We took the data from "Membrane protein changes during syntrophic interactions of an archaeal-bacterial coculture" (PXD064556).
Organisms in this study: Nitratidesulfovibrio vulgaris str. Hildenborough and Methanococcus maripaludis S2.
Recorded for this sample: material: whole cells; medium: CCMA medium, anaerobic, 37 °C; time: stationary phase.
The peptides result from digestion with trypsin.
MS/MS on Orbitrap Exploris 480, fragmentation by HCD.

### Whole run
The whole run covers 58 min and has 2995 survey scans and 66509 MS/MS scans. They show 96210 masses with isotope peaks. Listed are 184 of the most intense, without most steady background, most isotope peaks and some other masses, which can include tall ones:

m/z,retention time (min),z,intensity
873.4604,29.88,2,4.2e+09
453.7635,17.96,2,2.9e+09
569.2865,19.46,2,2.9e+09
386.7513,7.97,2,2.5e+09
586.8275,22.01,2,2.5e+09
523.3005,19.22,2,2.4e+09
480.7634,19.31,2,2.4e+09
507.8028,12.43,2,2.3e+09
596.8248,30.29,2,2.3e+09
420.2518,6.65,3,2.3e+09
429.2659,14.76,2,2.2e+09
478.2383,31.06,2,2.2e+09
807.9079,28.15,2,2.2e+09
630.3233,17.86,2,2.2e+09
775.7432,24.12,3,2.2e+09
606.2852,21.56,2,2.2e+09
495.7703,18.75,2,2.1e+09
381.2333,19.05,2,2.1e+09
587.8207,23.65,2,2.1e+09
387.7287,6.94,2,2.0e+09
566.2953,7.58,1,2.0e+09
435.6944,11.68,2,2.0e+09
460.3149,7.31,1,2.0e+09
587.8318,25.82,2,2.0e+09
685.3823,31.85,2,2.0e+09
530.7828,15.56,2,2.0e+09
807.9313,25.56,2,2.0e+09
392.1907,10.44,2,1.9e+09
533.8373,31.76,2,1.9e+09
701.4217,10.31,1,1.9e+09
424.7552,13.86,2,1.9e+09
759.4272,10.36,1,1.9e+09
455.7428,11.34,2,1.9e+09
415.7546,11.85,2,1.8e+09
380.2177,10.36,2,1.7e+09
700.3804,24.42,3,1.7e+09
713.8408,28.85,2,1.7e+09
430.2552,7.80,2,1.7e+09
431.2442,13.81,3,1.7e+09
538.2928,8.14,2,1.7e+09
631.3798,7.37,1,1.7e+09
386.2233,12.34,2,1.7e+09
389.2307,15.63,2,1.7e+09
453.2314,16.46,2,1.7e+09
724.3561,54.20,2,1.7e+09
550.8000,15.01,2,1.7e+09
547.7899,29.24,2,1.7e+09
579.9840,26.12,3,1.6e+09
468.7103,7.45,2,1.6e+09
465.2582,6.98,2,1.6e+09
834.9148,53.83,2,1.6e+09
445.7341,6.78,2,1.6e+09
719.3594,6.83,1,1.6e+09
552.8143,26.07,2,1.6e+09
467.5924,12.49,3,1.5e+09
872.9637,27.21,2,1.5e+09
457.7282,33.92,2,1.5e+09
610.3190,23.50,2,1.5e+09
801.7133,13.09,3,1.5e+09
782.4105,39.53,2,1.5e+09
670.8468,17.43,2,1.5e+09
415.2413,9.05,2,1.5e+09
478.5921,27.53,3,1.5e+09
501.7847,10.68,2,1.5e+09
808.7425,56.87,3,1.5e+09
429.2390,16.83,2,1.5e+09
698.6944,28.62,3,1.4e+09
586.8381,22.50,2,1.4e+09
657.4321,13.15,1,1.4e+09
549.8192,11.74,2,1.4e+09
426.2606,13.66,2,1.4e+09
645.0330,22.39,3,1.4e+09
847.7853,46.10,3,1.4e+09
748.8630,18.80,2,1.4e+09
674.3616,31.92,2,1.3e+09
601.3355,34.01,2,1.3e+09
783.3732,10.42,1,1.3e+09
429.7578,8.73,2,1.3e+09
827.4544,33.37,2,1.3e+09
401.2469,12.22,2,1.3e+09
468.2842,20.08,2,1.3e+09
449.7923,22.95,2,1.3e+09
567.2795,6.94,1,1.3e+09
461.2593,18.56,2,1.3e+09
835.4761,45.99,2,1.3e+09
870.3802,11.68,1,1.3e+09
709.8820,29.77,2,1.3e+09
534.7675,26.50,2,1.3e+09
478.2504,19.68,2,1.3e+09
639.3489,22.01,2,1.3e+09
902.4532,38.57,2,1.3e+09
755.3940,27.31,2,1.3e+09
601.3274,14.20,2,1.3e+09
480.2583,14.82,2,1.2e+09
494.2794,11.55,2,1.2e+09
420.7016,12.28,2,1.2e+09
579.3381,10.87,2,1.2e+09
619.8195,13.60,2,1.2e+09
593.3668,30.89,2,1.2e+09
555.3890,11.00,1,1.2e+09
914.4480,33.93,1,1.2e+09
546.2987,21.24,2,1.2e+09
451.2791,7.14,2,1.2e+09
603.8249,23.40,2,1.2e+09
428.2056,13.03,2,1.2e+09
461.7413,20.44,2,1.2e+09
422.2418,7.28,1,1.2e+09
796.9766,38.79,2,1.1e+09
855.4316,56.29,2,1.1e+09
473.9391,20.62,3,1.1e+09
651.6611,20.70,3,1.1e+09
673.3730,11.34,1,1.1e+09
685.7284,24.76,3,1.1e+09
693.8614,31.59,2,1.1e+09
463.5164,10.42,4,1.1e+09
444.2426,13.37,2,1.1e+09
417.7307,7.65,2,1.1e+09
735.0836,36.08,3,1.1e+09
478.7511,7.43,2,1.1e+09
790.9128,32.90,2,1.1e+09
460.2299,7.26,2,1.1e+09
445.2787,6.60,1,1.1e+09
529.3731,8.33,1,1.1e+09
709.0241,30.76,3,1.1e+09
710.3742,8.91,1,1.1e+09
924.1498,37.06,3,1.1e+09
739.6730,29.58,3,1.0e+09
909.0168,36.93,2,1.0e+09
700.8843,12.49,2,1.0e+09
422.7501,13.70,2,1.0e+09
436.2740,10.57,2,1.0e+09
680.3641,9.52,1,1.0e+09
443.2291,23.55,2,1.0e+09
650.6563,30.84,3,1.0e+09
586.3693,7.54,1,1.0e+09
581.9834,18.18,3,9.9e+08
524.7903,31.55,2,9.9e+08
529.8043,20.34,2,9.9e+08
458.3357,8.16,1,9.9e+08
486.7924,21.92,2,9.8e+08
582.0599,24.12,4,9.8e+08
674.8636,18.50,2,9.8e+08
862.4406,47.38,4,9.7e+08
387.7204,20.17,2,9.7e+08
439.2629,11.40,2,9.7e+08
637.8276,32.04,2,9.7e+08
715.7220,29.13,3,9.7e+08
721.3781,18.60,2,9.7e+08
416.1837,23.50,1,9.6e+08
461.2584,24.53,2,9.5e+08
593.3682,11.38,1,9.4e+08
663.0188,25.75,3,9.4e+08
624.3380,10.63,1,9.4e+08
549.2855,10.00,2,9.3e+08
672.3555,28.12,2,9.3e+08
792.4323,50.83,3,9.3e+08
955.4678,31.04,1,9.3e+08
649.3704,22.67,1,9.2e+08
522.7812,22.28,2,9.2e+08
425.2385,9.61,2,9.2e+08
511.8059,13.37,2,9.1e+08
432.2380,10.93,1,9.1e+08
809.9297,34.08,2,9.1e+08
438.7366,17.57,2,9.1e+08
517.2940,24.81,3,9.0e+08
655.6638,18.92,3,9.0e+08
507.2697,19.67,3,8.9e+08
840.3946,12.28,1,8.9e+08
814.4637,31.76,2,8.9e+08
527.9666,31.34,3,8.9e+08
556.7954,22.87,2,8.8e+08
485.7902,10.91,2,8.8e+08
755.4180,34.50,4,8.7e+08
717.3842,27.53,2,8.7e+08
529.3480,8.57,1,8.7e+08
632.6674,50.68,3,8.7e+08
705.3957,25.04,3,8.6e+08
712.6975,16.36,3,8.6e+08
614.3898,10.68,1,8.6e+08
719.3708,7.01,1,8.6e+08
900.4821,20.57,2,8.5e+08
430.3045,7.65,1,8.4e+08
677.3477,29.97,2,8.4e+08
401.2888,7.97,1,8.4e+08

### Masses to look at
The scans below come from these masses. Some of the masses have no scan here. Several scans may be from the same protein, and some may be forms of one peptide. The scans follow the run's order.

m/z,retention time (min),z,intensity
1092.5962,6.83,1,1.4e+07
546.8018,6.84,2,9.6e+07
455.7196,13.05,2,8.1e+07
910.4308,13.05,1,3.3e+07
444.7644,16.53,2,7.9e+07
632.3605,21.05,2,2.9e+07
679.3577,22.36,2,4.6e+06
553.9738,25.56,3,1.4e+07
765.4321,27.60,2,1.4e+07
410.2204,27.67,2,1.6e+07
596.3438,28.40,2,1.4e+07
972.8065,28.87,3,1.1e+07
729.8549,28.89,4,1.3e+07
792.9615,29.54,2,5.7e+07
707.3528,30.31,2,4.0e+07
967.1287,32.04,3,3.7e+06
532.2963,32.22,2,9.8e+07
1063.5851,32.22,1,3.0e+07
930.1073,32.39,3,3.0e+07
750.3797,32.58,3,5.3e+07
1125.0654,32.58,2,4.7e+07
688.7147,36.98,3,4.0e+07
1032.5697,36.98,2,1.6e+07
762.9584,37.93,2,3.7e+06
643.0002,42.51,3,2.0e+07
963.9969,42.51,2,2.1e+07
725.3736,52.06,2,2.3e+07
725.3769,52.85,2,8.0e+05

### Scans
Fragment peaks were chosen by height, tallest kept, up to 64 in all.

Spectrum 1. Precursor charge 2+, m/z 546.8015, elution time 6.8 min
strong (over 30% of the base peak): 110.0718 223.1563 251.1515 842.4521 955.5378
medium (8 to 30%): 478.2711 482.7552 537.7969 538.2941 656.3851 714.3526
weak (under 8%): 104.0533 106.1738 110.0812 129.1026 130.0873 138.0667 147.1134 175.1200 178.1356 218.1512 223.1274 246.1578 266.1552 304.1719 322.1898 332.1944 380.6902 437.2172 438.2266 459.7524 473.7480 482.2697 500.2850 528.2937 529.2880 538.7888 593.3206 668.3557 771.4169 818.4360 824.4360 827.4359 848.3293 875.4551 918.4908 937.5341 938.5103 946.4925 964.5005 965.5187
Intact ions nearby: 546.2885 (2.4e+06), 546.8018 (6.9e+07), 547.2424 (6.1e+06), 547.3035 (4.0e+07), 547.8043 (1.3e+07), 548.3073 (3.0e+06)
First choice: HIADRPAGGAK
Posterior probability: 99%
Also possible: none
Protein: Hydroxylamine reductase (hcp, P31101, Nitratidesulfovibrio vulgaris)
Interpreted peaks: 842.4521 = y9; 223.1563 = a2; 110.0718 = H immonium; 955.5378 = y10; 251.1515 = b2; 478.2711 = y10 2+; 656.3851 = y7; 538.2941 = precursor-NH3 2+; 537.7969 = precursor-H2O 2+; 771.4169 = y8; 946.4925 = b10; 147.1134 = y1; 473.7480 = b10 2+; 437.2172 = b4; 824.4360 = y9-H2O; 500.2850 = y6; 129.1026 = y1-H2O; 918.4908 = a10; 130.0873 = y1-NH3; 875.4551 = b9; 438.2266 = b9 2+; 218.1512 = y2; 938.5103 = y10-NH3; 593.3206 = b5; 332.1944 = y4; 818.4360 = b8; 322.1898 = b3; 937.5341 = y10-H2O

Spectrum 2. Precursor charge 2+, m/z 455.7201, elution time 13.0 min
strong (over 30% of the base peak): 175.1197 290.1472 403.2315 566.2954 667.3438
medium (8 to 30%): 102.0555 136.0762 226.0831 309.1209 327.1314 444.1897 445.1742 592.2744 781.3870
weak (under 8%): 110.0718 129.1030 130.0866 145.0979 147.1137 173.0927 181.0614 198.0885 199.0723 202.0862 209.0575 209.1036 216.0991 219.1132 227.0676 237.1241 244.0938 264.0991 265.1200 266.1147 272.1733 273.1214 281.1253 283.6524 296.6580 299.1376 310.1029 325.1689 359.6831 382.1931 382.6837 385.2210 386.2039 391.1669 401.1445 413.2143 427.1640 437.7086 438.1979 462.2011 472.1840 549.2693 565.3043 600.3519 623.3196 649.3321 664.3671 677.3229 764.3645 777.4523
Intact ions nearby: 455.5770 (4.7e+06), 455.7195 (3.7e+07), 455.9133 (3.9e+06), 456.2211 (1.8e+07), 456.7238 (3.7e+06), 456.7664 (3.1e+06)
First choice: ENTYLDR
Posterior probability: 99%
Also possible: none
Protein: Hydroxylamine reductase (hcp, P31101, Nitratidesulfovibrio vulgaris)
Interpreted peaks: 403.2315 = y3; 566.2954 = y4; 667.3438 = y5; 290.1472 = y2; 175.1197 = y1; 136.0762 = Y immonium; 226.0831 = b2-H2O; 327.1314 = b3-H2O; 102.0555 = a1; 781.3870 = y6; 237.1241 = int. TY-CO; 244.0938 = b2; 382.1931 = y6-H2O 2+; 273.1214 = y2-NH3; 382.6837 = y6-NH3 2+; 764.3645 = y6-NH3; 649.3321 = y5-H2O; 216.0991 = a2; 386.2039 = y3-NH3; 265.1200 = int. TY; 227.0676 = b2-NH3; 385.2210 = y3-H2O; 549.2693 = y4-NH3; 283.6524 = y4 2+; 325.1689 = y5-H2O 2+

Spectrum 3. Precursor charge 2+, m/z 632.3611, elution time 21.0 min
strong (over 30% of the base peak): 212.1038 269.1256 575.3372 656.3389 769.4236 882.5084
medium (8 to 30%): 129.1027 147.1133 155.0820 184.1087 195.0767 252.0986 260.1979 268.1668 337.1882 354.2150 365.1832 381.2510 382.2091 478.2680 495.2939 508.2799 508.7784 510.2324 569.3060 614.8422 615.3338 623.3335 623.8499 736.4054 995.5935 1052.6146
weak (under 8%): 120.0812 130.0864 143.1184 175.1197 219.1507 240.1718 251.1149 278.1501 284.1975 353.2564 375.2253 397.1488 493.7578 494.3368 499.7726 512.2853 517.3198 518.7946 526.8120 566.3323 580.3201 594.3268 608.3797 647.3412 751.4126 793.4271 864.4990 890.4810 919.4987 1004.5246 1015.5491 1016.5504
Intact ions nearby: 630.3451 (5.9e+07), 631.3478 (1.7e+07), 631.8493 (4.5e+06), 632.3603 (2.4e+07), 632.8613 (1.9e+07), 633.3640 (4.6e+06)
First choice: NPGILISGHDLK
Posterior probability: 99%
Also possible: none
Protein: Hydroxylamine reductase (hcp, P31101, Nitratidesulfovibrio vulgaris)
Interpreted peaks: 882.5084 = y8; 769.4236 = y7; 656.3389 = y6; 575.3372 = y11 2+; 212.1038 = b2; 269.1256 = b3; 1052.6146 = y10; 995.5935 = y9; 382.2091 = b4; 260.1979 = y2; 569.3060 = y5; 365.1832 = b4-NH3; 623.8499 = precursor-NH3 2+; 354.2150 = a4; 268.1668 = int. PGI; 495.2939 = b5; 478.2680 = b5-NH3; 155.0820 = int. PG; 252.0986 = b3-NH3; 184.1087 = a2; 381.2510 = int. PGIL; 147.1133 = y1; 129.1027 = y1-H2O; 195.0767 = b2-NH3; 397.1488 = int. SGHD; 251.1149 = b3-H2O; 1004.5246 = b10; 526.8120 = y10 2+; 375.2253 = y3; 864.4990 = y8-H2O; 512.2853 = y4; 751.4126 = y7-H2O; 284.1975 = int. GIL; 130.0864 = y1-NH3; 494.3368 = int. PGILI; 608.3797 = b6; 566.3323 = y11-H2O 2+; 493.7578 = b10-H2O 2+

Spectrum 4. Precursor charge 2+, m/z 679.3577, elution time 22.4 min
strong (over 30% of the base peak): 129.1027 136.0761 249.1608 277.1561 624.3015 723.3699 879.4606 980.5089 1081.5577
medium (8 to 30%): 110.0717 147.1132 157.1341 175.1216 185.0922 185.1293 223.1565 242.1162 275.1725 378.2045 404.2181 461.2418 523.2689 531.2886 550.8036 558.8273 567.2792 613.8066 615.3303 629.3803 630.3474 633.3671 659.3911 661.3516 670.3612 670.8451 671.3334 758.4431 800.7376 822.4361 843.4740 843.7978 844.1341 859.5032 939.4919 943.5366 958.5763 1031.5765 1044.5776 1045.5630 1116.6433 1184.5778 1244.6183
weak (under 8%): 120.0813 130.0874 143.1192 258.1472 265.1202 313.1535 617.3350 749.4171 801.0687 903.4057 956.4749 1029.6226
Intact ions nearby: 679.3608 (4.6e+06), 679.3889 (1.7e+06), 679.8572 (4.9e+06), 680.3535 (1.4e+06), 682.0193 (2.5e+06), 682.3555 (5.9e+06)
First choice: LYTTGVVGYEGAK
Posterior probability: 99%
Also possible: none
Protein: Hydroxylamine reductase (hcp, P31101, Nitratidesulfovibrio vulgaris)
Interpreted peaks: 1081.5577 = y11; 249.1608 = a2; 136.0761 = Y immonium; 723.3699 = y7; 879.4606 = y9; 980.5089 = y10; 624.3015 = y6; 129.1027 = y1-H2O; 277.1561 = b2; 670.8451 = precursor-NH3 2+; 822.4361 = y8; 275.1725 = y3; 613.8066 = y12-H2O 2+; 147.1132 = y1; 404.2181 = y4; 378.2045 = b3; 567.2792 = y5; 1244.6183 = y12; 461.2418 = b4-H2O; 265.1202 = int. YT; 130.0874 = y1-NH3; 617.3350 = b6-H2O; 258.1472 = y3-NH3

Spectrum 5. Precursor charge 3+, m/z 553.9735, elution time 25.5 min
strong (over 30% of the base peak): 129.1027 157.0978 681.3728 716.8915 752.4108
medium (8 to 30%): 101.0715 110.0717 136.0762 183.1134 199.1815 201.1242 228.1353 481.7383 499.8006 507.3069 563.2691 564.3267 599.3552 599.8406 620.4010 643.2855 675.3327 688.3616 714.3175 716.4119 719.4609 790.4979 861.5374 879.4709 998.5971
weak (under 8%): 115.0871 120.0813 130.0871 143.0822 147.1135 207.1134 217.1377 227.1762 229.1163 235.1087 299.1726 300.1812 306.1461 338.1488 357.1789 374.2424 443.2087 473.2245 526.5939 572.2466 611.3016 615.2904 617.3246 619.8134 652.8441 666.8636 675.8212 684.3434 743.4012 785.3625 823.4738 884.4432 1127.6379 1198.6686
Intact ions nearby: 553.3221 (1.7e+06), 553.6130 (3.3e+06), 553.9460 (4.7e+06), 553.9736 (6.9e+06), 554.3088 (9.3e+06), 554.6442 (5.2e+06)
First choice: GVAAYAEHAAVLGFRK
Posterior probability: 99%
Also possible: none
Protein: Hydroxylamine reductase (hcp, P31101, Nitratidesulfovibrio vulgaris)
Interpreted peaks: 129.1027 = a2; 752.4108 = y14 2+; 681.3728 = y12 2+; 716.8915 = y13 2+; 157.0978 = b2; 861.5374 = y8; 790.4979 = y7; 136.0762 = Y immonium; 228.1353 = b3; 499.8006 = y9 2+; 599.8406 = y11 2+; 507.3069 = y4; 998.5971 = y9; 564.3267 = y10 2+; 719.4609 = y6; 110.0717 = H immonium; 306.1461 = int. AAY; 120.0813 = F immonium; 147.1135 = y1; 115.0871 = int. AA-CO; 1127.6379 = y10; 130.0871 = y1-NH3; 143.0822 = int. AA; 1198.6686 = y11; 235.1087 = int. AY; 299.1726 = b4; 338.1488 = int. AEH; 207.1134 = int. AY-CO; 743.4012 = y14-H2O 2+

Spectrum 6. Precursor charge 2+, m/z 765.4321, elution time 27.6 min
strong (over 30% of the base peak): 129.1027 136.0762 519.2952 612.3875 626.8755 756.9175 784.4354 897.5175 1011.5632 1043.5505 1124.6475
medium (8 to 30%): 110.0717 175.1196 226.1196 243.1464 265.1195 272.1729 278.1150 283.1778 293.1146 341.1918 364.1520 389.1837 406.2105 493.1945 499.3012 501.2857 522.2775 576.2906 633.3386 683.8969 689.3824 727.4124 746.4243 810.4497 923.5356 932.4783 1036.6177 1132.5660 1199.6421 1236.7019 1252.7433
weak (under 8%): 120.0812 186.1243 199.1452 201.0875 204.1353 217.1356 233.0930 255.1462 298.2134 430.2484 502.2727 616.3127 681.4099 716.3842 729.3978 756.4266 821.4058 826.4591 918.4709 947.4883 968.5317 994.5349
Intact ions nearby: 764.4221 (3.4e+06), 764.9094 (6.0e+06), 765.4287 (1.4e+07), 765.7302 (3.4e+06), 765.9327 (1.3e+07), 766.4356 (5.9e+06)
First choice: YNKLNLGDIGGIPR
Posterior probability: 99%
Also possible: none
Protein: Hydroxylamine reductase (hcp, P31101, Nitratidesulfovibrio vulgaris)
Interpreted peaks: 1011.5632 = y10; 784.4354 = y8; 1124.6475 = y11; 626.8755 = y12 2+; 897.5175 = y9; 136.0762 = Y immonium; 756.9175 = precursor-NH3 2+; 612.3875 = y6; 519.2952 = b4; 272.1729 = y2; 499.3012 = y5; 278.1150 = b2; 683.8969 = y13 2+; 501.2857 = b4-H2O; 406.2105 = b3; 746.4243 = b6; 389.1837 = b3-NH3; 633.3386 = b5; 1252.7433 = y12; 727.4124 = y7; 175.1196 = y1; 243.1464 = int. NK; 502.2727 = b4-NH3; 616.3127 = b5-NH3; 994.5349 = y10-NH3; 756.4266 = precursor-H2O 2+; 255.1462 = y2-NH3; 918.4709 = b8; 729.3978 = b6-NH3
Probable co-eluting peptide: FPGKPMADIHGVPMVGHVTFR (3+, m/z 765.07): 430.2484 = b4; 716.3842 = y6; 1043.5505 = y9; 1199.6421 = y11

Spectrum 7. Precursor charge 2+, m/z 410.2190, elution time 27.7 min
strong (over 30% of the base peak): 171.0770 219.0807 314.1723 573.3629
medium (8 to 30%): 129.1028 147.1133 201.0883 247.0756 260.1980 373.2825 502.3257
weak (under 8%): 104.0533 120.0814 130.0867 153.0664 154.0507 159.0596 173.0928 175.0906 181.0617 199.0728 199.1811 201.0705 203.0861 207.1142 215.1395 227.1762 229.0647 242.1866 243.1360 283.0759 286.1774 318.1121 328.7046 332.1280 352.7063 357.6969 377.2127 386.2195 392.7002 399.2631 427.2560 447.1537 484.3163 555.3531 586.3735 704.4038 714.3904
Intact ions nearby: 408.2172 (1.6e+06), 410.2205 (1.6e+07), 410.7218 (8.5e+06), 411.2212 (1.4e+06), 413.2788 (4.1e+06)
First choice: DMAELLK
Posterior probability: 99%
Also possible: none
Protein: Hydroxylamine reductase (hcp, P31101, Nitratidesulfovibrio vulgaris)
Interpreted peaks: 573.3629 = y5; 219.0807 = a2; 314.1723 = int. AEL; 260.1980 = y2; 502.3257 = y4; 147.1133 = y1; 247.0756 = b2; 201.0883 = int. AE; 373.2825 = y3; 129.1028 = y1-H2O; 104.0533 = M immonium; 130.0867 = y1-NH3; 484.3163 = y4-H2O; 704.4038 = y6; 427.2560 = int. AELL; 229.0647 = b2-H2O; 242.1866 = y2-H2O; 243.1360 = int. EL; 318.1121 = b3; 199.1811 = int. LL-CO; 173.0928 = int. AE-CO; 447.1537 = b4; 555.3531 = y5-H2O; 175.0906 = int. MA-CO; 352.7063 = y6 2+; 332.1280 = int. MAE; 203.0861 = int. MA; 215.1395 = int. EL-CO; 227.1762 = int. LL

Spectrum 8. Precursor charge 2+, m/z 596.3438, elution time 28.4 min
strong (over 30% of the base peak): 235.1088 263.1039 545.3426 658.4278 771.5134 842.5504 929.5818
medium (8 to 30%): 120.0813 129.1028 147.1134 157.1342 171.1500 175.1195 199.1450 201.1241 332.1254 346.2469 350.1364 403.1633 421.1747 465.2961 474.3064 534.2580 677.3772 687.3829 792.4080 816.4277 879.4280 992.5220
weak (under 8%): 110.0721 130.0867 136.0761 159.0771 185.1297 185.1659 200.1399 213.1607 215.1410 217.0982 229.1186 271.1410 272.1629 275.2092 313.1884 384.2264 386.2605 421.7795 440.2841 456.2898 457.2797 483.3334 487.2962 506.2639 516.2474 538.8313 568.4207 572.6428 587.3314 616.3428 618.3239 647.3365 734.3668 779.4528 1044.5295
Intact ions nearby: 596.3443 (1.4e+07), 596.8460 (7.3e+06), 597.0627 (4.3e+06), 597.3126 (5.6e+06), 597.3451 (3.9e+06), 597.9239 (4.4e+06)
First choice: DFSALIAQAKK
Posterior probability: 99%
Also possible: none
Protein: Hydroxylamine reductase (hcp, P31101, Nitratidesulfovibrio vulgaris)
Interpreted peaks: 235.1088 = a2; 929.5818 = y9; 658.4278 = y6; 771.5134 = y7; 545.3426 = y5; 263.1039 = b2; 842.5504 = y8; 403.1633 = b4-H2O; 332.1254 = b3-H2O; 129.1028 = y1-H2O; 120.0813 = F immonium; 465.2961 = y9 2+; 350.1364 = b3; 534.2580 = b5; 421.1747 = b4; 147.1134 = y1; 346.2469 = y3; 474.3064 = y4; 157.1342 = int. AL-CO; 275.2092 = y2; 538.8313 = y10 2+; 272.1629 = int. SAL; 200.1399 = int. AK; 130.0867 = y1-NH3; 185.1297 = int. AL; 456.2898 = y9-H2O 2+; 313.1884 = int. IAQ; 421.7795 = y8 2+; 386.2605 = y7 2+; 457.2797 = y4-NH3; 516.2474 = b5-H2O; 506.2639 = a5; 159.0771 = int. SA; 271.1410 = int. AQA; 384.2264 = int. IAQA

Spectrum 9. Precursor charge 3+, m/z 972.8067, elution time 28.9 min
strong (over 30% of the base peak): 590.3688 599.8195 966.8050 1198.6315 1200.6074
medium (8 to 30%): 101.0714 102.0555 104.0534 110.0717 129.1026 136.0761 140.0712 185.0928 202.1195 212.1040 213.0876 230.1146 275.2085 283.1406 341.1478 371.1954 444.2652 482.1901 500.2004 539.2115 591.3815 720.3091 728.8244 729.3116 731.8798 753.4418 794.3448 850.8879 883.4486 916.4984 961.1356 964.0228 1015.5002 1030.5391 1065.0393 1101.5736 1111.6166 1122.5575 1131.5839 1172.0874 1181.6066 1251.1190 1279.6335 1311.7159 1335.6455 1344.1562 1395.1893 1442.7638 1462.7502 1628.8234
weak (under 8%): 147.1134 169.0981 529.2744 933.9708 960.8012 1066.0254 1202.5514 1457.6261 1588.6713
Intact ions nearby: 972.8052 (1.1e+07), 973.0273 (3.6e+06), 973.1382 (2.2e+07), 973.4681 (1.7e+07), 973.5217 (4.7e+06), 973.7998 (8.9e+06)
First choice: QTEGTGVDVYTHGEMLPANYYPAFKK
Posterior probability: 99%
Also possible: none
Protein: Hydroxylamine reductase (hcp, P31101, Nitratidesulfovibrio vulgaris)
Interpreted peaks: 1198.6315 = y10; 590.3688 = y5; 1200.6074 = y21 2+; 966.8050 = precursor-H2O 3+; 599.8195 = y10 2+; 794.3448 = b15-H2O 2+; 1122.5575 = y19 2+; 728.8244 = b14-H2O 2+; 1279.6335 = y23 2+; 129.1026 = y1-H2O; 1344.1562 = y24 2+; 230.1146 = b2; 850.8879 = b16-H2O 2+; 1030.5391 = y8; 110.0717 = H immonium; 753.4418 = y6; 500.2004 = b5-NH3; 1065.0393 = y18 2+; 212.1040 = b2-H2O; 202.1195 = a2; 729.3116 = b14-NH3 2+; 1015.5002 = y17 2+; 916.4984 = y7; 1311.7159 = y11; 444.2652 = int. PAFK; 101.0714 = a1; 1442.7638 = y12; 213.0876 = b2-NH3; 883.4486 = y15 2+; 1251.1190 = y22 2+; 371.1954 = int. GVDV; 1628.8234 = y14; 102.0555 = E immonium; 275.2085 = y2; 1101.5736 = y9; 341.1478 = b3-H2O; 1181.6066 = y10-NH3; 104.0534 = M immonium; 136.0761 = Y immonium; 1335.6455 = y24-NH3 2+; 1172.0874 = y20 2+; 283.1406 = int. PAN; 169.0981 = int. PA; 1588.6713 = b15-NH3; 1457.6261 = b14-NH3; 933.9708 = y16 2+; 147.1134 = y1

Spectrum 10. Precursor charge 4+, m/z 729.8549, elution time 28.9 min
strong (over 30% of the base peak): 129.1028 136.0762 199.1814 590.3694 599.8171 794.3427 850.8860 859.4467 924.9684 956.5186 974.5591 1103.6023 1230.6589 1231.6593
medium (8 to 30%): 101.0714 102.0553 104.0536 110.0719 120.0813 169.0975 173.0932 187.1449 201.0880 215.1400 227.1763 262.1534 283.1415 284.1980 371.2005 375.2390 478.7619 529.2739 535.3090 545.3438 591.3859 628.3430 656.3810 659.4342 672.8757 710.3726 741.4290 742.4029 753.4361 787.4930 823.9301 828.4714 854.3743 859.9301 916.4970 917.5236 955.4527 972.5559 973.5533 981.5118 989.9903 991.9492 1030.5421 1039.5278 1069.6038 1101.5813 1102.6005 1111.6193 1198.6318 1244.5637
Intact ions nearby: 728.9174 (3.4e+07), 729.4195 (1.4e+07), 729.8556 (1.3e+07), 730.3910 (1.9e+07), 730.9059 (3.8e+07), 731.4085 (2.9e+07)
Same neutral mass as scan 9, in a different charge state and at about the same time. Recurring here: that scan's y5, y6, y7, y8, y9, y10 and y10 2+.
First choice: QTEGTGVDVYTHGEMLPANYYPAFKK
Posterior probability: 60%
Also possible: none
Protein: Hydroxylamine reductase (hcp, P31101, Nitratidesulfovibrio vulgaris), if the peptide is right
Interpreted peaks: 590.3694 = y5; 136.0762 = Y immonium; 924.9684 = y16-H2O 2+; 794.3427 = b15-H2O 2+; 129.1028 = y1-H2O; 599.8171 = y10 2+; 850.8860 = b16-H2O 2+; 753.4361 = y6; 283.1415 = int. PAN; 1198.6318 = y10; 916.4970 = y7; 1030.5421 = y8; 102.0553 = E immonium; 101.0714 = a1; 1101.5813 = y9; 104.0536 = M immonium; 110.0719 = H immonium; 120.0813 = F immonium; 991.9492 = b19-H2O 2+
Probable co-eluting peptide: KSLNNVTAQLMAYDEKGDVVLVSAHSK (4+, m/z 730.14): 529.2739 = y5; 628.3430 = y6; 656.3810 = b6; 741.4290 = y7; 956.5186 = b9; 1069.6038 = b10; 1111.6193 = y11

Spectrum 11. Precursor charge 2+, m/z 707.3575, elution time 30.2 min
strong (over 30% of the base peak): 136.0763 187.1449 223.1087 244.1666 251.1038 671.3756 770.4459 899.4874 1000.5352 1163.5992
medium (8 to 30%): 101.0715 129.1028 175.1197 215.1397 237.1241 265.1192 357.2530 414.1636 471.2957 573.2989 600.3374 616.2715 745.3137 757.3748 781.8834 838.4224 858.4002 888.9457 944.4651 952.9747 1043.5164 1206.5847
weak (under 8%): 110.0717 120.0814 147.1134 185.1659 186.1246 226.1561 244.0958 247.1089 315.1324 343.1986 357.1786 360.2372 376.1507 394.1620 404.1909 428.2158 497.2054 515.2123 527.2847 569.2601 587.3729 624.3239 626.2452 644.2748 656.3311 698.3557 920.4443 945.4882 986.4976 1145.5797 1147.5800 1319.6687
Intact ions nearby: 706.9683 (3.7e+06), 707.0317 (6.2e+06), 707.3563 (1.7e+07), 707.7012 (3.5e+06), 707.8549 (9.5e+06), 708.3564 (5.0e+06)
First choice: SYYTEVAENLPK
Posterior probability: 90%
Also possible: none
Protein: Hydroxylamine reductase (hcp, P31101, Nitratidesulfovibrio vulgaris)
Interpreted peaks: 223.1087 = a2; 136.0763 = Y immonium; 1000.5352 = y9; 671.3756 = y6; 251.1038 = b2; 244.1666 = y2; 899.4874 = y8; 770.4459 = y7; 1163.5992 = y10; 129.1028 = y1-H2O; 600.3374 = y5; 265.1192 = int. YT; 414.1636 = b3; 471.2957 = y4; 237.1241 = int. YT-CO; 573.2989 = y10-H2O 2+; 357.2530 = y3; 626.2452 = b5-H2O; 1145.5797 = y10-H2O; 247.1089 = int. YT-H2O; 497.2054 = b4-H2O; 376.1507 = int. YTE-H2O; 357.1786 = int. ENL; 244.0958 = int. EN; 147.1134 = y1; 515.2123 = b4; 226.1561 = y2-H2O; 394.1620 = int. YTE; 315.1324 = int. AEN; 428.2158 = int. AENL

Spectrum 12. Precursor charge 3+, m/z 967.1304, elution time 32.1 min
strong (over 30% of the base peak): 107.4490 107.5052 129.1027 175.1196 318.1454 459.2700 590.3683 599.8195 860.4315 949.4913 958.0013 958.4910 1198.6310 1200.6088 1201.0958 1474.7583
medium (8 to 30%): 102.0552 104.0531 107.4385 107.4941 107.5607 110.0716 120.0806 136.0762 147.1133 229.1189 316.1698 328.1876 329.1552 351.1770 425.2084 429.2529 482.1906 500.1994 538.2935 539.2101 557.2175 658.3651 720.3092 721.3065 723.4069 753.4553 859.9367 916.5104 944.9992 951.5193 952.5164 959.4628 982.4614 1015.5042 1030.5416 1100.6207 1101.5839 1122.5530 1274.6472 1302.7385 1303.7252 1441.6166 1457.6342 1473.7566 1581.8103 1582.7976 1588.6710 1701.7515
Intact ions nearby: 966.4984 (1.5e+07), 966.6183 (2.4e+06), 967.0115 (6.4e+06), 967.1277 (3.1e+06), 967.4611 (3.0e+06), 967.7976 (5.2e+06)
Against scan 9, the neutral mass is about 17.03 Da lighter. The peaks in common include that scan's y7, y8, y9, y10, y10 2+, y17 2+, y19 2+ and y21 2+.
First choice: [Gln->pyro-Glu]-QTEGTGVDVYTHGEMLPANYYPAFKK
Posterior probability: 90%
Also possible: none
Protein: Hydroxylamine reductase (hcp, P31101, Nitratidesulfovibrio vulgaris)
Interpreted peaks: 1198.6310 = y10; 599.8195 = y10 2+; 590.3683 = y5; 1200.6088 = y21 2+; 129.1027 = y1-H2O; 539.2101 = b6-H2O; 110.0716 = H immonium; 500.1994 = b5; 136.0762 = Y immonium; 482.1906 = b5-H2O; 1122.5530 = y19 2+; 1030.5416 = y8; 316.1698 = int. PAF; 1457.6342 = b14; 1588.6710 = b15; 1015.5042 = y17 2+; 720.3092 = b14-H2O 2+; 104.0531 = M immonium; 147.1133 = y1; 1101.5839 = y9; 120.0806 = F immonium; 916.5104 = y7; 1701.7515 = b16; 557.2175 = b6; 102.0552 = E immonium

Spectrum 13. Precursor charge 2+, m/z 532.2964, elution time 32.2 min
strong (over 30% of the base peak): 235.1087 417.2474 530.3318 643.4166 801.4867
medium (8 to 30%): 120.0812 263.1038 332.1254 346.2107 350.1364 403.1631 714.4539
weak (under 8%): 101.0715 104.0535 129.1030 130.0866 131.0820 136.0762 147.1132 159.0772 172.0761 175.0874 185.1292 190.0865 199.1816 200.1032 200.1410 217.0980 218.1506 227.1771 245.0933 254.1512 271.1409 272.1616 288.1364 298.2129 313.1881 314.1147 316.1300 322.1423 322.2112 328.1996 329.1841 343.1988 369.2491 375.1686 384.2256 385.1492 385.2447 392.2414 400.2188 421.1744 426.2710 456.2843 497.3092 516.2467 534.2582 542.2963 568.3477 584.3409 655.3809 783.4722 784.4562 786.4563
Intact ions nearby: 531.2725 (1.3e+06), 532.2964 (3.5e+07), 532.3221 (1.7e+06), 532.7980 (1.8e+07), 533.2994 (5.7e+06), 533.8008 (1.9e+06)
Relative to scan 8, this peptide measures about 128.09 Da lighter. The peaks in common include that scan's b2, b3, b4, b5 and y1. Shifted by that mass: that scan's y3 to 218.1506 (y2 here), y4 to 346.2107 (y3 here), y5 to 417.2474 (y4 here), y6 to 530.3318 (y5 here), y7 to 643.4166 (y6 here).
First choice: DFSALIAQAK
Posterior probability: 99%
Also possible: none
Protein: Hydroxylamine reductase (hcp, P31101, Nitratidesulfovibrio vulgaris)
Interpreted peaks: 235.1087 = a2; 801.4867 = y8; 643.4166 = y6; 530.3318 = y5; 417.2474 = y4; 714.4539 = y7; 263.1038 = b2; 332.1254 = b3-H2O; 403.1631 = b4-H2O; 120.0812 = F immonium; 350.1364 = b3; 346.2107 = y3; 218.1506 = y2; 272.1616 = int. SAL; 329.1841 = y3-NH3; 421.1744 = b4; 313.1881 = int. IAQ; 328.1996 = y3-H2O; 534.2582 = b5; 385.2447 = int. SALI; 200.1032 = int. AQ; 159.0772 = int. SA; 129.1030 = y1-H2O; 384.2256 = int. IAQA; 131.0820 = int. SA-CO; 147.1132 = y1; 516.2467 = b5-H2O; 392.2414 = y8-H2O 2+; 298.2129 = int. ALI; 185.1292 = int. AL; 784.4562 = y8-NH3; 199.1816 = int. LI-CO; 783.4722 = y8-H2O; 254.1512 = int. SAL-H2O; 271.1409 = int. AQA; 227.1771 = int. LI; 369.2491 = int. ALIA; 400.2188 = y4-NH3; 426.2710 = int. LIAQ; 322.1423 = a3; 245.0933 = b2-H2O; 101.0715 = Q immonium; 200.1410 = y2-H2O; 322.2112 = y6 2+; 130.0866 = y1-NH3

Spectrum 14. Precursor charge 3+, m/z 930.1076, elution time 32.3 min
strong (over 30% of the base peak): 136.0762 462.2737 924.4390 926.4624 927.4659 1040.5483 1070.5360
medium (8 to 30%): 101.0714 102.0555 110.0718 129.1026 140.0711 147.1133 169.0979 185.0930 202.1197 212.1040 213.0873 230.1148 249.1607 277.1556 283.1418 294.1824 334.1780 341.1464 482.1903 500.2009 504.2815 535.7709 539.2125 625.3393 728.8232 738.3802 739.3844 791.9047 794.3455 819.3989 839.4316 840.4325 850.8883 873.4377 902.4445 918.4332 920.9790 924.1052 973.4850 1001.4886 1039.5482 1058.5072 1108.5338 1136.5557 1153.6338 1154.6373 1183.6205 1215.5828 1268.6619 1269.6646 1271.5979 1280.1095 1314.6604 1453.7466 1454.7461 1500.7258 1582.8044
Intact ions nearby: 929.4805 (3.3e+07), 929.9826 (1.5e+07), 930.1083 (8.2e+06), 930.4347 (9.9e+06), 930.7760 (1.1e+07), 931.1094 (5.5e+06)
Relative to scan 9, this peptide measures about 128.10 Da lighter. The peaks in common include that scan's b2 and y1. Shifted by that mass: scan 9's y5 to 462.2737 (y4 here), y6 to 625.3393 (y5 here), y8 to 902.4445 (y7 here), y9 to 973.4850 (y8 here), y10 to 1070.5360 (y9 here).
First choice: QTEGTGVDVYTHGEMLPANYYPAFK
Posterior probability: 99%
Also possible: none
Protein: Hydroxylamine reductase (hcp, P31101, Nitratidesulfovibrio vulgaris)
Interpreted peaks: 462.2737 = y4; 1070.5360 = y9; 924.4390 = precursor-NH3 3+; 136.0762 = Y immonium; 924.1052 = precursor-H2O 3+; 535.7709 = y9 2+; 1136.5557 = y20 2+; 728.8232 = b14-H2O 2+; 794.3455 = b15-H2O 2+; 625.3393 = y5; 819.3989 = y14 2+; 1058.5072 = y18 2+; 1215.5828 = y22 2+; 230.1148 = b2; 294.1824 = y2; 110.0718 = H immonium; 850.8883 = b16-H2O 2+; 902.4445 = y7; 500.2009 = b5-NH3; 212.1040 = b2-H2O; 1280.1095 = y23 2+; 1500.7258 = y13; 101.0714 = a1; 1183.6205 = y10; 202.1197 = a2; 102.0555 = E immonium; 147.1133 = y1; 213.0873 = b2-NH3; 129.1026 = y1-H2O; 169.0979 = int. PA; 283.1418 = int. PAN; 973.4850 = y8; 277.1556 = y2-NH3; 1271.5979 = y23-NH3 2+; 341.1464 = b3-H2O; 1314.6604 = y11
Probable co-eluting peptide: LYGAGQDLLSTSFSGNVK (2+, m/z 928.98): 334.1780 = b3; 504.2815 = y5; 738.3802 = y7; 839.4316 = y8; 926.4624 = y9; 1039.5482 = y10

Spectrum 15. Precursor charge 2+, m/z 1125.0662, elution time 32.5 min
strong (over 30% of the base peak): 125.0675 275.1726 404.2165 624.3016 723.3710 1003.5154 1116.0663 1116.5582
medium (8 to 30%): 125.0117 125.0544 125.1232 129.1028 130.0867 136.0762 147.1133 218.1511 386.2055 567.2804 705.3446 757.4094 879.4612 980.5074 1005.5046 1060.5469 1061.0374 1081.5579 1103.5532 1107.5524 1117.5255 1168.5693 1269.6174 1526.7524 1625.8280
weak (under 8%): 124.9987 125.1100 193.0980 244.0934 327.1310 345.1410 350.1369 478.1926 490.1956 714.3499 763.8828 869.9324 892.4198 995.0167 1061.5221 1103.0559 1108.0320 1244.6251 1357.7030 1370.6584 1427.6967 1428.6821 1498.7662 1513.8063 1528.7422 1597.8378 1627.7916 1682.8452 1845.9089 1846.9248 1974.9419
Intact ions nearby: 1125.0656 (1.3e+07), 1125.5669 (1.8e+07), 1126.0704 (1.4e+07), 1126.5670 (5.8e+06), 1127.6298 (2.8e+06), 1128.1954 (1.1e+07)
Compared with scan 4, the neutral mass is about 891.42 Da heavier. The peaks in common include that scan's y4, y5, y6, y7, y9, y10, y11 and y12. Moved by the same mass: scan 4's b2 to 1168.5693 (b9 here), b3 to 1269.6174 (b10 here).
First choice: ENTYLDRLYTTGVVGYEGAK
Posterior probability: 99%
Also possible: none
Protein: Hydroxylamine reductase (hcp, P31101, Nitratidesulfovibrio vulgaris)
Interpreted peaks: 1116.5582 = precursor-NH3 2+; 624.3016 = y6; 275.1726 = y3; 1116.0663 = precursor-H2O 2+; 1003.5154 = y18 2+; 723.3710 = y7; 404.2165 = y4; 1625.8280 = b14; 147.1133 = y1; 757.4094 = y14 2+; 1526.7524 = b13; 129.1028 = y1-H2O; 1168.5693 = b9; 567.2804 = y5; 1081.5579 = y11; 136.0762 = Y immonium; 879.4612 = y9; 218.1511 = y2; 980.5074 = y10; 1005.5046 = b8; 386.2055 = y4-H2O; 1060.5469 = y19 2+; 130.0867 = y1-NH3; 1269.6174 = b10; 1498.7662 = a13; 1597.8378 = a14; 1370.6584 = b11; 892.4198 = b7; 1244.6251 = y12; 1427.6967 = b12; 1682.8452 = b15; 1974.9419 = b17; 350.1369 = int. GYE; 1846.9248 = b16 M+1; 1513.8063 = y14; 763.8828 = b13 2+; 714.3499 = b12 2+; 345.1410 = b3; 995.0167 = y18-NH3 2+; 1357.7030 = y13; 244.0934 = b2; 490.1956 = b4-H2O; 327.1310 = b3-H2O; 1845.9089 = b16

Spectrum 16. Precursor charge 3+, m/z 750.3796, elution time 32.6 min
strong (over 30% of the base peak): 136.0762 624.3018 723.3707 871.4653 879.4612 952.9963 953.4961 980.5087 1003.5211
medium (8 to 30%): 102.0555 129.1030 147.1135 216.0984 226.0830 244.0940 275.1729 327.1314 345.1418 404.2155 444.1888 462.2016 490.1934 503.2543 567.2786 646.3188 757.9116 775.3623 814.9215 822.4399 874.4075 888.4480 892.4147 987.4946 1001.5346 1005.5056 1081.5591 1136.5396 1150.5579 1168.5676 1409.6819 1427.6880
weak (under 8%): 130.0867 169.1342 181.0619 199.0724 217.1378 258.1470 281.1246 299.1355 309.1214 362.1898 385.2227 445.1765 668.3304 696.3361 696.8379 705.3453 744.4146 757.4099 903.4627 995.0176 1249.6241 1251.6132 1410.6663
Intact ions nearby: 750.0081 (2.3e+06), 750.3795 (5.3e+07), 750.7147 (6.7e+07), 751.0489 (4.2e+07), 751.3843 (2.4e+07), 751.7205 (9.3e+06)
The same neutral mass as scan 15, at another charge and at about the same time. Shared peaks include that scan's y5, y6, y7, y9, y10, y11, y14 2+ and y18 2+.
First choice: ENTYLDRLYTTGVVGYEGAK
Posterior probability: 99%
Also possible: none
Protein: Hydroxylamine reductase (hcp, P31101, Nitratidesulfovibrio vulgaris)
Interpreted peaks: 624.3018 = y6; 723.3707 = y7; 136.0762 = Y immonium; 879.4612 = y9; 953.4961 = y17 2+ M+1; 1003.5211 = y18 2+; 871.4653 = y16 2+; 952.9963 = y17 2+; 980.5087 = y10; 1081.5591 = y11; 226.0830 = b2-H2O; 275.1729 = y3; 327.1314 = b3-H2O; 814.9215 = y15 2+; 244.0940 = b2; 1005.5056 = b8; 987.4946 = b8-H2O; 822.4399 = y8; 567.2786 = y5; 404.2155 = y4; 129.1030 = y1-H2O; 1150.5579 = b9-H2O; 874.4075 = b7-H2O; 892.4147 = b7; 345.1418 = b3; 1168.5676 = b9; 102.0555 = a1; 1409.6819 = b12-H2O; 147.1135 = y1; 490.1934 = b4-H2O; 503.2543 = b8 2+; 216.0984 = a2; 1427.6880 = b12; 757.9116 = y14 2+ M+1; 757.4099 = y14 2+; 362.1898 = y7 2+; 1251.6132 = b10-H2O; 1410.6663 = b12-NH3; 130.0867 = y1-NH3; 385.2227 = int. LDR; 258.1470 = y3-NH3
Probable co-eluting peptide: IMPGIHQNGGMIIIEGDIEGR (3+, m/z 750.72): 646.3188 = y6; 775.3623 = y7; 888.4480 = y8; 1001.5346 = y9; 1136.5396 = b11; 1249.6241 = b12

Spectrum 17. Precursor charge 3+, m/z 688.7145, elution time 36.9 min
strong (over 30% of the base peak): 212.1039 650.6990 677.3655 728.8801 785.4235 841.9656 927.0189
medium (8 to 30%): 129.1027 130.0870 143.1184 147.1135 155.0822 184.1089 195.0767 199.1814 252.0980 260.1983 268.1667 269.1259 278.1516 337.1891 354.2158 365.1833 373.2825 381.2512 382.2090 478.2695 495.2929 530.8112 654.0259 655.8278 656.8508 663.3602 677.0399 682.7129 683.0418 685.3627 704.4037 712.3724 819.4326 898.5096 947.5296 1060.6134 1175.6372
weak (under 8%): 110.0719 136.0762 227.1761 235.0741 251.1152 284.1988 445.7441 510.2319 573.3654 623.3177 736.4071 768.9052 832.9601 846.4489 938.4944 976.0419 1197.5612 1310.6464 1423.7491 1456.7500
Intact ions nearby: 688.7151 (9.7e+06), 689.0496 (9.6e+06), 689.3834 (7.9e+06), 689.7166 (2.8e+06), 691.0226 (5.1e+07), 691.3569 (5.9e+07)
Compared with scan 3, the neutral mass is about 800.41 Da heavier. Recurring here: that scan's b2, b3, b4, b5, y1 and y2. Moved by the same mass, divided by the ion's charge: scan 3's y3 to 1175.6372 (y10 here), y6 to 1456.7500 (y13 here), y10 2+ to 927.0189 (y17 2+ here).
First choice: NPGILISGHDLKDMAELLK
Posterior probability: 99%
Also possible: none
Protein: Hydroxylamine reductase (hcp, P31101, Nitratidesulfovibrio vulgaris)
Interpreted peaks: 841.9656 = y15 2+; 785.4235 = y14 2+; 728.8801 = y13 2+; 927.0189 = y17 2+; 212.1039 = b2; 650.6990 = y18 3+; 269.1259 = b3; 898.5096 = y16 2+; 129.1027 = y1-H2O; 819.4326 = y7; 147.1135 = y1; 683.0418 = precursor-NH3 3+; 260.1983 = y2; 685.3627 = y12 2+; 184.1089 = a2; 195.0767 = b2-NH3; 365.1833 = b4-NH3; 382.2090 = b4; 155.0822 = int. PG; 268.1667 = int. PGI; 947.5296 = y8; 252.0980 = b3-NH3; 704.4037 = y6; 1175.6372 = y10; 373.2825 = y3; 354.2158 = a4; 530.8112 = y9 2+; 495.2929 = b5; 1060.6134 = y9; 130.0870 = y1-NH3; 682.7129 = precursor-H2O 3+; 656.8508 = y11 2+; 381.2512 = int. PGIL; 199.1814 = int. IL-CO; 478.2695 = b5-NH3; 284.1988 = int. GIL; 110.0719 = H immonium; 251.1152 = b3-H2O; 1456.7500 = y13; 227.1761 = int. IL; 573.3654 = y5; 832.9601 = y15-H2O 2+

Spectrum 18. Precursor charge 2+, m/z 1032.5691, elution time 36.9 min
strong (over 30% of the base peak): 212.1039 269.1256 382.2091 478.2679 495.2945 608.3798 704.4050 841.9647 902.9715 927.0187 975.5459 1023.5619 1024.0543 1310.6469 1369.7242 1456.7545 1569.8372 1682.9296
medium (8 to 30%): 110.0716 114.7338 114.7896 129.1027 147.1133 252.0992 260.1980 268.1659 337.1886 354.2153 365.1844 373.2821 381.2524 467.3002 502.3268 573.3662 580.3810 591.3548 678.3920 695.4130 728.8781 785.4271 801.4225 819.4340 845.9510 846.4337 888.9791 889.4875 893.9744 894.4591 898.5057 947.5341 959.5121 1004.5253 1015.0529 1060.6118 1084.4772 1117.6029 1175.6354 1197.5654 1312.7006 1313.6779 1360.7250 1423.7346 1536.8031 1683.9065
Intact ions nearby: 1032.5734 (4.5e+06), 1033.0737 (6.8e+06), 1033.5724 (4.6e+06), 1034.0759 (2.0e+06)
The same neutral mass as scan 17, in a different charge state and at about the same time. Shared peaks include scan 17's y9, y10, y13, y13 2+, y14 2+, y15 2+, y16 2+ and y17 2+.
First choice: NPGILISGHDLKDMAELLK
Posterior probability: 99%
Also possible: none
Protein: Hydroxylamine reductase (hcp, P31101, Nitratidesulfovibrio vulgaris)
Interpreted peaks: 1456.7545 = y13; 1024.0543 = precursor-NH3 2+; 495.2945 = b5; 975.5459 = y18 2+; 927.0187 = y17 2+; 382.2091 = b4; 1023.5619 = precursor-H2O 2+; 269.1256 = b3; 212.1039 = b2; 902.9715 = b17 2+; 1569.8372 = y14; 1369.7242 = y12; 1682.9296 = y15; 841.9647 = y15 2+; 608.3798 = b6; 478.2679 = b5-NH3; 704.4050 = y6; 846.4337 = b16 2+; 129.1027 = y1-H2O; 354.2153 = a4; 1312.7006 = y11; 959.5121 = b18 2+; 373.2821 = y3; 1175.6354 = y10; 1060.6118 = y9; 365.1844 = b4-NH3; 591.3548 = b6-NH3; 260.1980 = y2; 819.4340 = y7; 889.4875 = b9; 467.3002 = a5; 147.1133 = y1; 1004.5253 = b10; 1117.6029 = b11; 381.2524 = int. PGIL; 1360.7250 = b13; 502.3268 = y4; 898.5057 = y16 2+; 947.5341 = y8; 695.4130 = b7; 110.0716 = H immonium; 573.3662 = y5; 785.4271 = y14 2+; 893.9744 = b17-H2O 2+; 580.3810 = a6; 268.1659 = int. PGI; 728.8781 = y13 2+; 894.4591 = b17-NH3 2+; 252.0992 = b3-NH3; 801.4225 = y7-H2O; 678.3920 = b7-NH3

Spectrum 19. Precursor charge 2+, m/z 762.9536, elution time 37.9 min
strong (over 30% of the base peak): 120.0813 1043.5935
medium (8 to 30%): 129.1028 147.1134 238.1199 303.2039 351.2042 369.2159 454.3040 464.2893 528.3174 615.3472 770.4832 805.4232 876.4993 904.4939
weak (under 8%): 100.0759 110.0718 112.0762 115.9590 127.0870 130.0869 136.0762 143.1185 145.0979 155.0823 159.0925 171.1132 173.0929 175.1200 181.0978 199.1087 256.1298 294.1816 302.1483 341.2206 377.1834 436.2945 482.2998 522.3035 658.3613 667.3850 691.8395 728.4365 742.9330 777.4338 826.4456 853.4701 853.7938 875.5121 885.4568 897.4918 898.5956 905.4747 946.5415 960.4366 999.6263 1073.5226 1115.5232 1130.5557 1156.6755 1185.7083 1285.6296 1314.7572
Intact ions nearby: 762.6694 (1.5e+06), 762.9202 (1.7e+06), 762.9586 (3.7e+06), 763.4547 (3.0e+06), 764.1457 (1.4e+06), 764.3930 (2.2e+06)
First choice: LGPTLPAFLSPNVAK
Posterior probability: 90%
Also possible: none
Protein: Hydroxylamine reductase (hcp, P31101, Nitratidesulfovibrio vulgaris)
Interpreted peaks: 1043.5935 = y10; 120.0813 = F immonium; 129.1028 = y1-H2O; 528.3174 = y5; 464.2893 = b5-H2O; 351.2042 = b4-H2O; 454.3040 = a5; 238.1199 = int. GPT-H2O; 615.3472 = y6; 369.2159 = b4; 147.1134 = y1; 155.0823 = int. GP; 171.1132 = b2; 482.2998 = b5; 181.0978 = int. PT-H2O; 728.4365 = y7; 1156.6755 = y11; 875.5121 = y8; 199.1087 = int. PT; 256.1298 = int. GPT; 946.5415 = y9; 522.3035 = y10 2+; 143.1185 = a2; 341.2206 = a4; 130.0869 = y1-NH3; 127.0870 = int. GP-CO

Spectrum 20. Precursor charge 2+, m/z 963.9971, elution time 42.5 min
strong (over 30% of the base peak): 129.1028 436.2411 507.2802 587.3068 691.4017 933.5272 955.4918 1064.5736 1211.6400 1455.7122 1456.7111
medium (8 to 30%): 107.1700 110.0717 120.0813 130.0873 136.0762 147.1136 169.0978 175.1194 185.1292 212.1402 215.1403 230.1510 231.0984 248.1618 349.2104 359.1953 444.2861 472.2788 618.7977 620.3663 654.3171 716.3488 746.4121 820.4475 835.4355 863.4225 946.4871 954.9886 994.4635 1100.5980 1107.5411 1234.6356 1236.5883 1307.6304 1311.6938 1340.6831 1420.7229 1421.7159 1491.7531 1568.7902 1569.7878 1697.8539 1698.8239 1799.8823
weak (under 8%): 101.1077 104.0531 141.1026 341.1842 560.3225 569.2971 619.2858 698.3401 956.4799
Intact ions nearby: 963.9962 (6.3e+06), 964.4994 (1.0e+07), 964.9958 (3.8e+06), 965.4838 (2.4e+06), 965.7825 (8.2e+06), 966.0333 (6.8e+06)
First choice: KTEIDEFMLEALASTTK
Posterior probability: 99%
Also possible: none
Protein: Hydroxylamine reductase (hcp, P31101, Nitratidesulfovibrio vulgaris)
Interpreted peaks: 129.1028 = y1-H2O; 436.2411 = y4; 955.4918 = precursor-NH3 2+; 1456.7111 = y13 M+1; 1064.5736 = y10; 933.5272 = y9; 1455.7122 = y13; 507.2802 = y5; 1211.6400 = y11; 587.3068 = b5; 691.4017 = y7; 820.4475 = y8; 1340.6831 = y12; 248.1618 = y2; 954.9886 = precursor-H2O 2+; 620.3663 = y6; 349.2104 = y3; 1307.6304 = b11; 472.2788 = b4; 863.4225 = b7; 359.1953 = b3; 1107.5411 = b9; 147.1136 = y1; 120.0813 = F immonium; 994.4635 = b8; 716.3488 = b6; 230.1510 = b2; 1569.7878 = y14 M+1; 444.2861 = a4; 1491.7531 = b13; 231.0984 = int. TE; 1568.7902 = y14; 1236.5883 = b10; 1421.7159 = b12 M+1; 618.7977 = b10 2+; 1697.8539 = y15; 212.1402 = b2-H2O; 654.3171 = b11 2+; 1420.7229 = b12; 130.0873 = y1-NH3; 185.1292 = int. AL; 101.1077 = a1; 698.3401 = b6-H2O; 569.2971 = b5-H2O; 341.1842 = b3-H2O; 104.0531 = M immonium

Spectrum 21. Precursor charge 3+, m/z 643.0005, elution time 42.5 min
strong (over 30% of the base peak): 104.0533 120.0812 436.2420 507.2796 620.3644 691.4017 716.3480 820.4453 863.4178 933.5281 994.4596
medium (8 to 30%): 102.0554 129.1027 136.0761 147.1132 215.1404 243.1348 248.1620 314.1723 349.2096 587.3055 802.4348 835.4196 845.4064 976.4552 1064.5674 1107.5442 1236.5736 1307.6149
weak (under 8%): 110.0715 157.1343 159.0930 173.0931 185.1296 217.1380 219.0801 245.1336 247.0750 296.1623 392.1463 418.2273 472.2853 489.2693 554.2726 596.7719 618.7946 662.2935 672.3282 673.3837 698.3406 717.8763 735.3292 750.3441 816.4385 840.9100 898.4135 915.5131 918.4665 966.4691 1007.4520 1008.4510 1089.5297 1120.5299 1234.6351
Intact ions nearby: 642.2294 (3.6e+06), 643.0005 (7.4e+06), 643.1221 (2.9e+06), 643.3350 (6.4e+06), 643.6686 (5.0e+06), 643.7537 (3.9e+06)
The same neutral mass as scan 20, at another charge and at about the same time. Recurring here: that scan's y3, y4, y5, y6, y7, y8, y9 and y10.
First choice: KTEIDEFMLEALASTTK
Posterior probability: 99%
Also possible: none
Protein: Hydroxylamine reductase (hcp, P31101, Nitratidesulfovibrio vulgaris)
Interpreted peaks: 994.4596 = b8; 820.4453 = y8; 691.4017 = y7; 863.4178 = b7; 507.2796 = y5; 104.0533 = M immonium; 620.3644 = y6; 120.0812 = F immonium; 436.2420 = y4; 933.5281 = y9; 716.3480 = b6; 129.1027 = y1-H2O; 102.0554 = E immonium; 1107.5442 = b9; 243.1348 = int. EI; 802.4348 = y8-H2O; 349.2096 = y3; 248.1620 = y2; 1307.6149 = b11; 845.4064 = b7-H2O; 587.3055 = b5; 215.1404 = int. EI-CO; 1064.5674 = y10; 835.4196 = a7; 147.1132 = y1; 976.4552 = b8-H2O; 314.1723 = int. LEA; 157.1343 = int. AL-CO; 217.1380 = int. ML-CO; 966.4691 = a8; 296.1623 = int. LEA-H2O; 185.1296 = int. AL; 618.7946 = b10 2+; 698.3406 = b6-H2O; 392.1463 = int. DEF; 418.2273 = y4-H2O; 915.5131 = y9-H2O; 245.1336 = int. ML; 1089.5297 = b9-H2O; 554.2726 = b9 2+; 840.9100 = y15-NH3 2+; 489.2693 = y5-H2O

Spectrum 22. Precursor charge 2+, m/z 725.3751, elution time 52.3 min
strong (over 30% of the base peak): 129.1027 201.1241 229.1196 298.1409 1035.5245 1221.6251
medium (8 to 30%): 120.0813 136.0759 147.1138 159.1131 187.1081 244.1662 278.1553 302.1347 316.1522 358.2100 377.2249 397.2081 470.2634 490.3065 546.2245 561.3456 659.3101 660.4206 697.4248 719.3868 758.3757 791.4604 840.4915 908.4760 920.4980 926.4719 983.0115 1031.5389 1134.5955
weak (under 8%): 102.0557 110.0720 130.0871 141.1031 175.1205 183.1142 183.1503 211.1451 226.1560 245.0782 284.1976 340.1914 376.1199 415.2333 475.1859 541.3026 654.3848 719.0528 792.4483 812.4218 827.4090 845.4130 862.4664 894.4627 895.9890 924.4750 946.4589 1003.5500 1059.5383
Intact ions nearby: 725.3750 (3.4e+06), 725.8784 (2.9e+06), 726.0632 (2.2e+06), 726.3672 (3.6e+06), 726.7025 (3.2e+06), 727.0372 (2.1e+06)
First choice: DLSVDEMVALVMK
Posterior probability: 99%
Also possible: none
Protein: Hydroxylamine reductase (hcp, P31101, Nitratidesulfovibrio vulgaris)
Interpreted peaks: 201.1241 = a2; 1035.5245 = y9; 298.1409 = b3-H2O; 229.1196 = b2; 1221.6251 = y11; 129.1027 = y1-H2O; 316.1522 = b3; 159.1131 = int. SV-CO; 1134.5955 = y10; 561.3456 = y5; 791.4604 = y7; 660.4206 = y6; 920.4980 = y8; 377.2249 = y3; 278.1553 = y2; 147.1138 = y1; 490.3065 = y4; 187.1081 = int. SV; 397.2081 = b4-H2O; 302.1347 = int. SVD; 102.0557 = E immonium; 245.0782 = int. DE; 376.1199 = int. DEM; 475.1859 = int. VDEM; 130.0871 = y1-NH3; 284.1976 = int. VAL

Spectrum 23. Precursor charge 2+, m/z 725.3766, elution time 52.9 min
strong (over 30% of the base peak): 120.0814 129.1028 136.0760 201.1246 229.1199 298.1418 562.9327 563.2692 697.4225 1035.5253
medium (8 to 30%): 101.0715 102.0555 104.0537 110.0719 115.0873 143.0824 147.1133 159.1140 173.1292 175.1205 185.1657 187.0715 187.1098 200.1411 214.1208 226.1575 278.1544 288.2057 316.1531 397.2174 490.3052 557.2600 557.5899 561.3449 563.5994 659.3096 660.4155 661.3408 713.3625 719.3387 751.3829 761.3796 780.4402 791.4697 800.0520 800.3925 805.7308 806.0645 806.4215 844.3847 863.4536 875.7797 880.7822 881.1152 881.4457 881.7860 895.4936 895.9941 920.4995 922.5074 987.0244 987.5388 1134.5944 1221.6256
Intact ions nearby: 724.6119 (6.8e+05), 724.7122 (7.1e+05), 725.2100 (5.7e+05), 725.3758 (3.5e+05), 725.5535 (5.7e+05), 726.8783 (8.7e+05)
Same precursor as scan 22. The peaks in common include scan 22's y2, y4, y5, y6, y8, y9, y10 and y11.
First choice: DLSVDEMVALVMK
Posterior probability: 99%
Also possible: none
Protein: Hydroxylamine reductase (hcp, P31101, Nitratidesulfovibrio vulgaris)
Interpreted peaks: 129.1028 = y1-H2O; 201.1246 = a2; 1035.5253 = y9; 229.1199 = b2; 298.1418 = b3-H2O; 1221.6256 = y11; 102.0555 = E immonium; 1134.5944 = y10; 920.4995 = y8; 561.3449 = y5; 316.1531 = b3; 490.3052 = y4; 660.4155 = y6; 278.1544 = y2; 104.0537 = M immonium; 147.1133 = y1

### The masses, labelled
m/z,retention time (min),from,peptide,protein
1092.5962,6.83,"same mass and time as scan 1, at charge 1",HIADRPAGGAK,hcp
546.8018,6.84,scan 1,HIADRPAGGAK,hcp
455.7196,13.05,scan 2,ENTYLDR,hcp
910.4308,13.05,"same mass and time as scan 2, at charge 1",ENTYLDR,hcp
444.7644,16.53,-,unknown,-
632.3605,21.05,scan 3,NPGILISGHDLK,hcp
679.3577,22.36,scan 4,LYTTGVVGYEGAK,hcp
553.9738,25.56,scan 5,GVAAYAEHAAVLGFRK,hcp
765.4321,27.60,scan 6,YNKLNLGDIGGIPR,hcp
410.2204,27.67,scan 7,DMAELLK,hcp
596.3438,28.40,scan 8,DFSALIAQAKK,hcp
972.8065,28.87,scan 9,QTEGTGVDVYTHGEMLPANYYPAFKK,hcp
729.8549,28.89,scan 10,QTEGTGVDVYTHGEMLPANYYPAFKK (uncertain),"hcp, if the peptide is right"
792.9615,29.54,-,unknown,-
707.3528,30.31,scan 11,SYYTEVAENLPK,hcp
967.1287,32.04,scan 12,[Gln->pyro-Glu]-QTEGTGVDVYTHGEMLPANYYPAFKK,hcp
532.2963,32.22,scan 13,DFSALIAQAK,hcp
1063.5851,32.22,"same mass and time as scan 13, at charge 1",DFSALIAQAK,hcp
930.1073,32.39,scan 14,QTEGTGVDVYTHGEMLPANYYPAFK,hcp
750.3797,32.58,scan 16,ENTYLDRLYTTGVVGYEGAK,hcp
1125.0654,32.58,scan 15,ENTYLDRLYTTGVVGYEGAK,hcp
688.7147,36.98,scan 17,NPGILISGHDLKDMAELLK,hcp
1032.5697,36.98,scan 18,NPGILISGHDLKDMAELLK,hcp
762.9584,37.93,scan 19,LGPTLPAFLSPNVAK,hcp
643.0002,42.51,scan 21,KTEIDEFMLEALASTTK,hcp
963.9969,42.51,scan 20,KTEIDEFMLEALASTTK,hcp
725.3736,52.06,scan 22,DLSVDEMVALVMK,hcp
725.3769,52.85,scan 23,DLSVDEMVALVMK,hcp

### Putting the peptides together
- Scans 1, 2, 3, 4, 5, 6, 7, 8, 9, 11, 12, 13, 14, 15, 16, 17, 18, 19, 20, 21, 22 and 23: 17 peptides of Hydroxylamine reductase (hcp, P31101, Nitratidesulfovibrio vulgaris). These scans cover residues 157-201, 236-280, 319-360, 414-425, 439-452 and 514-528 of its 553 residues. Scan 10 may belong here too.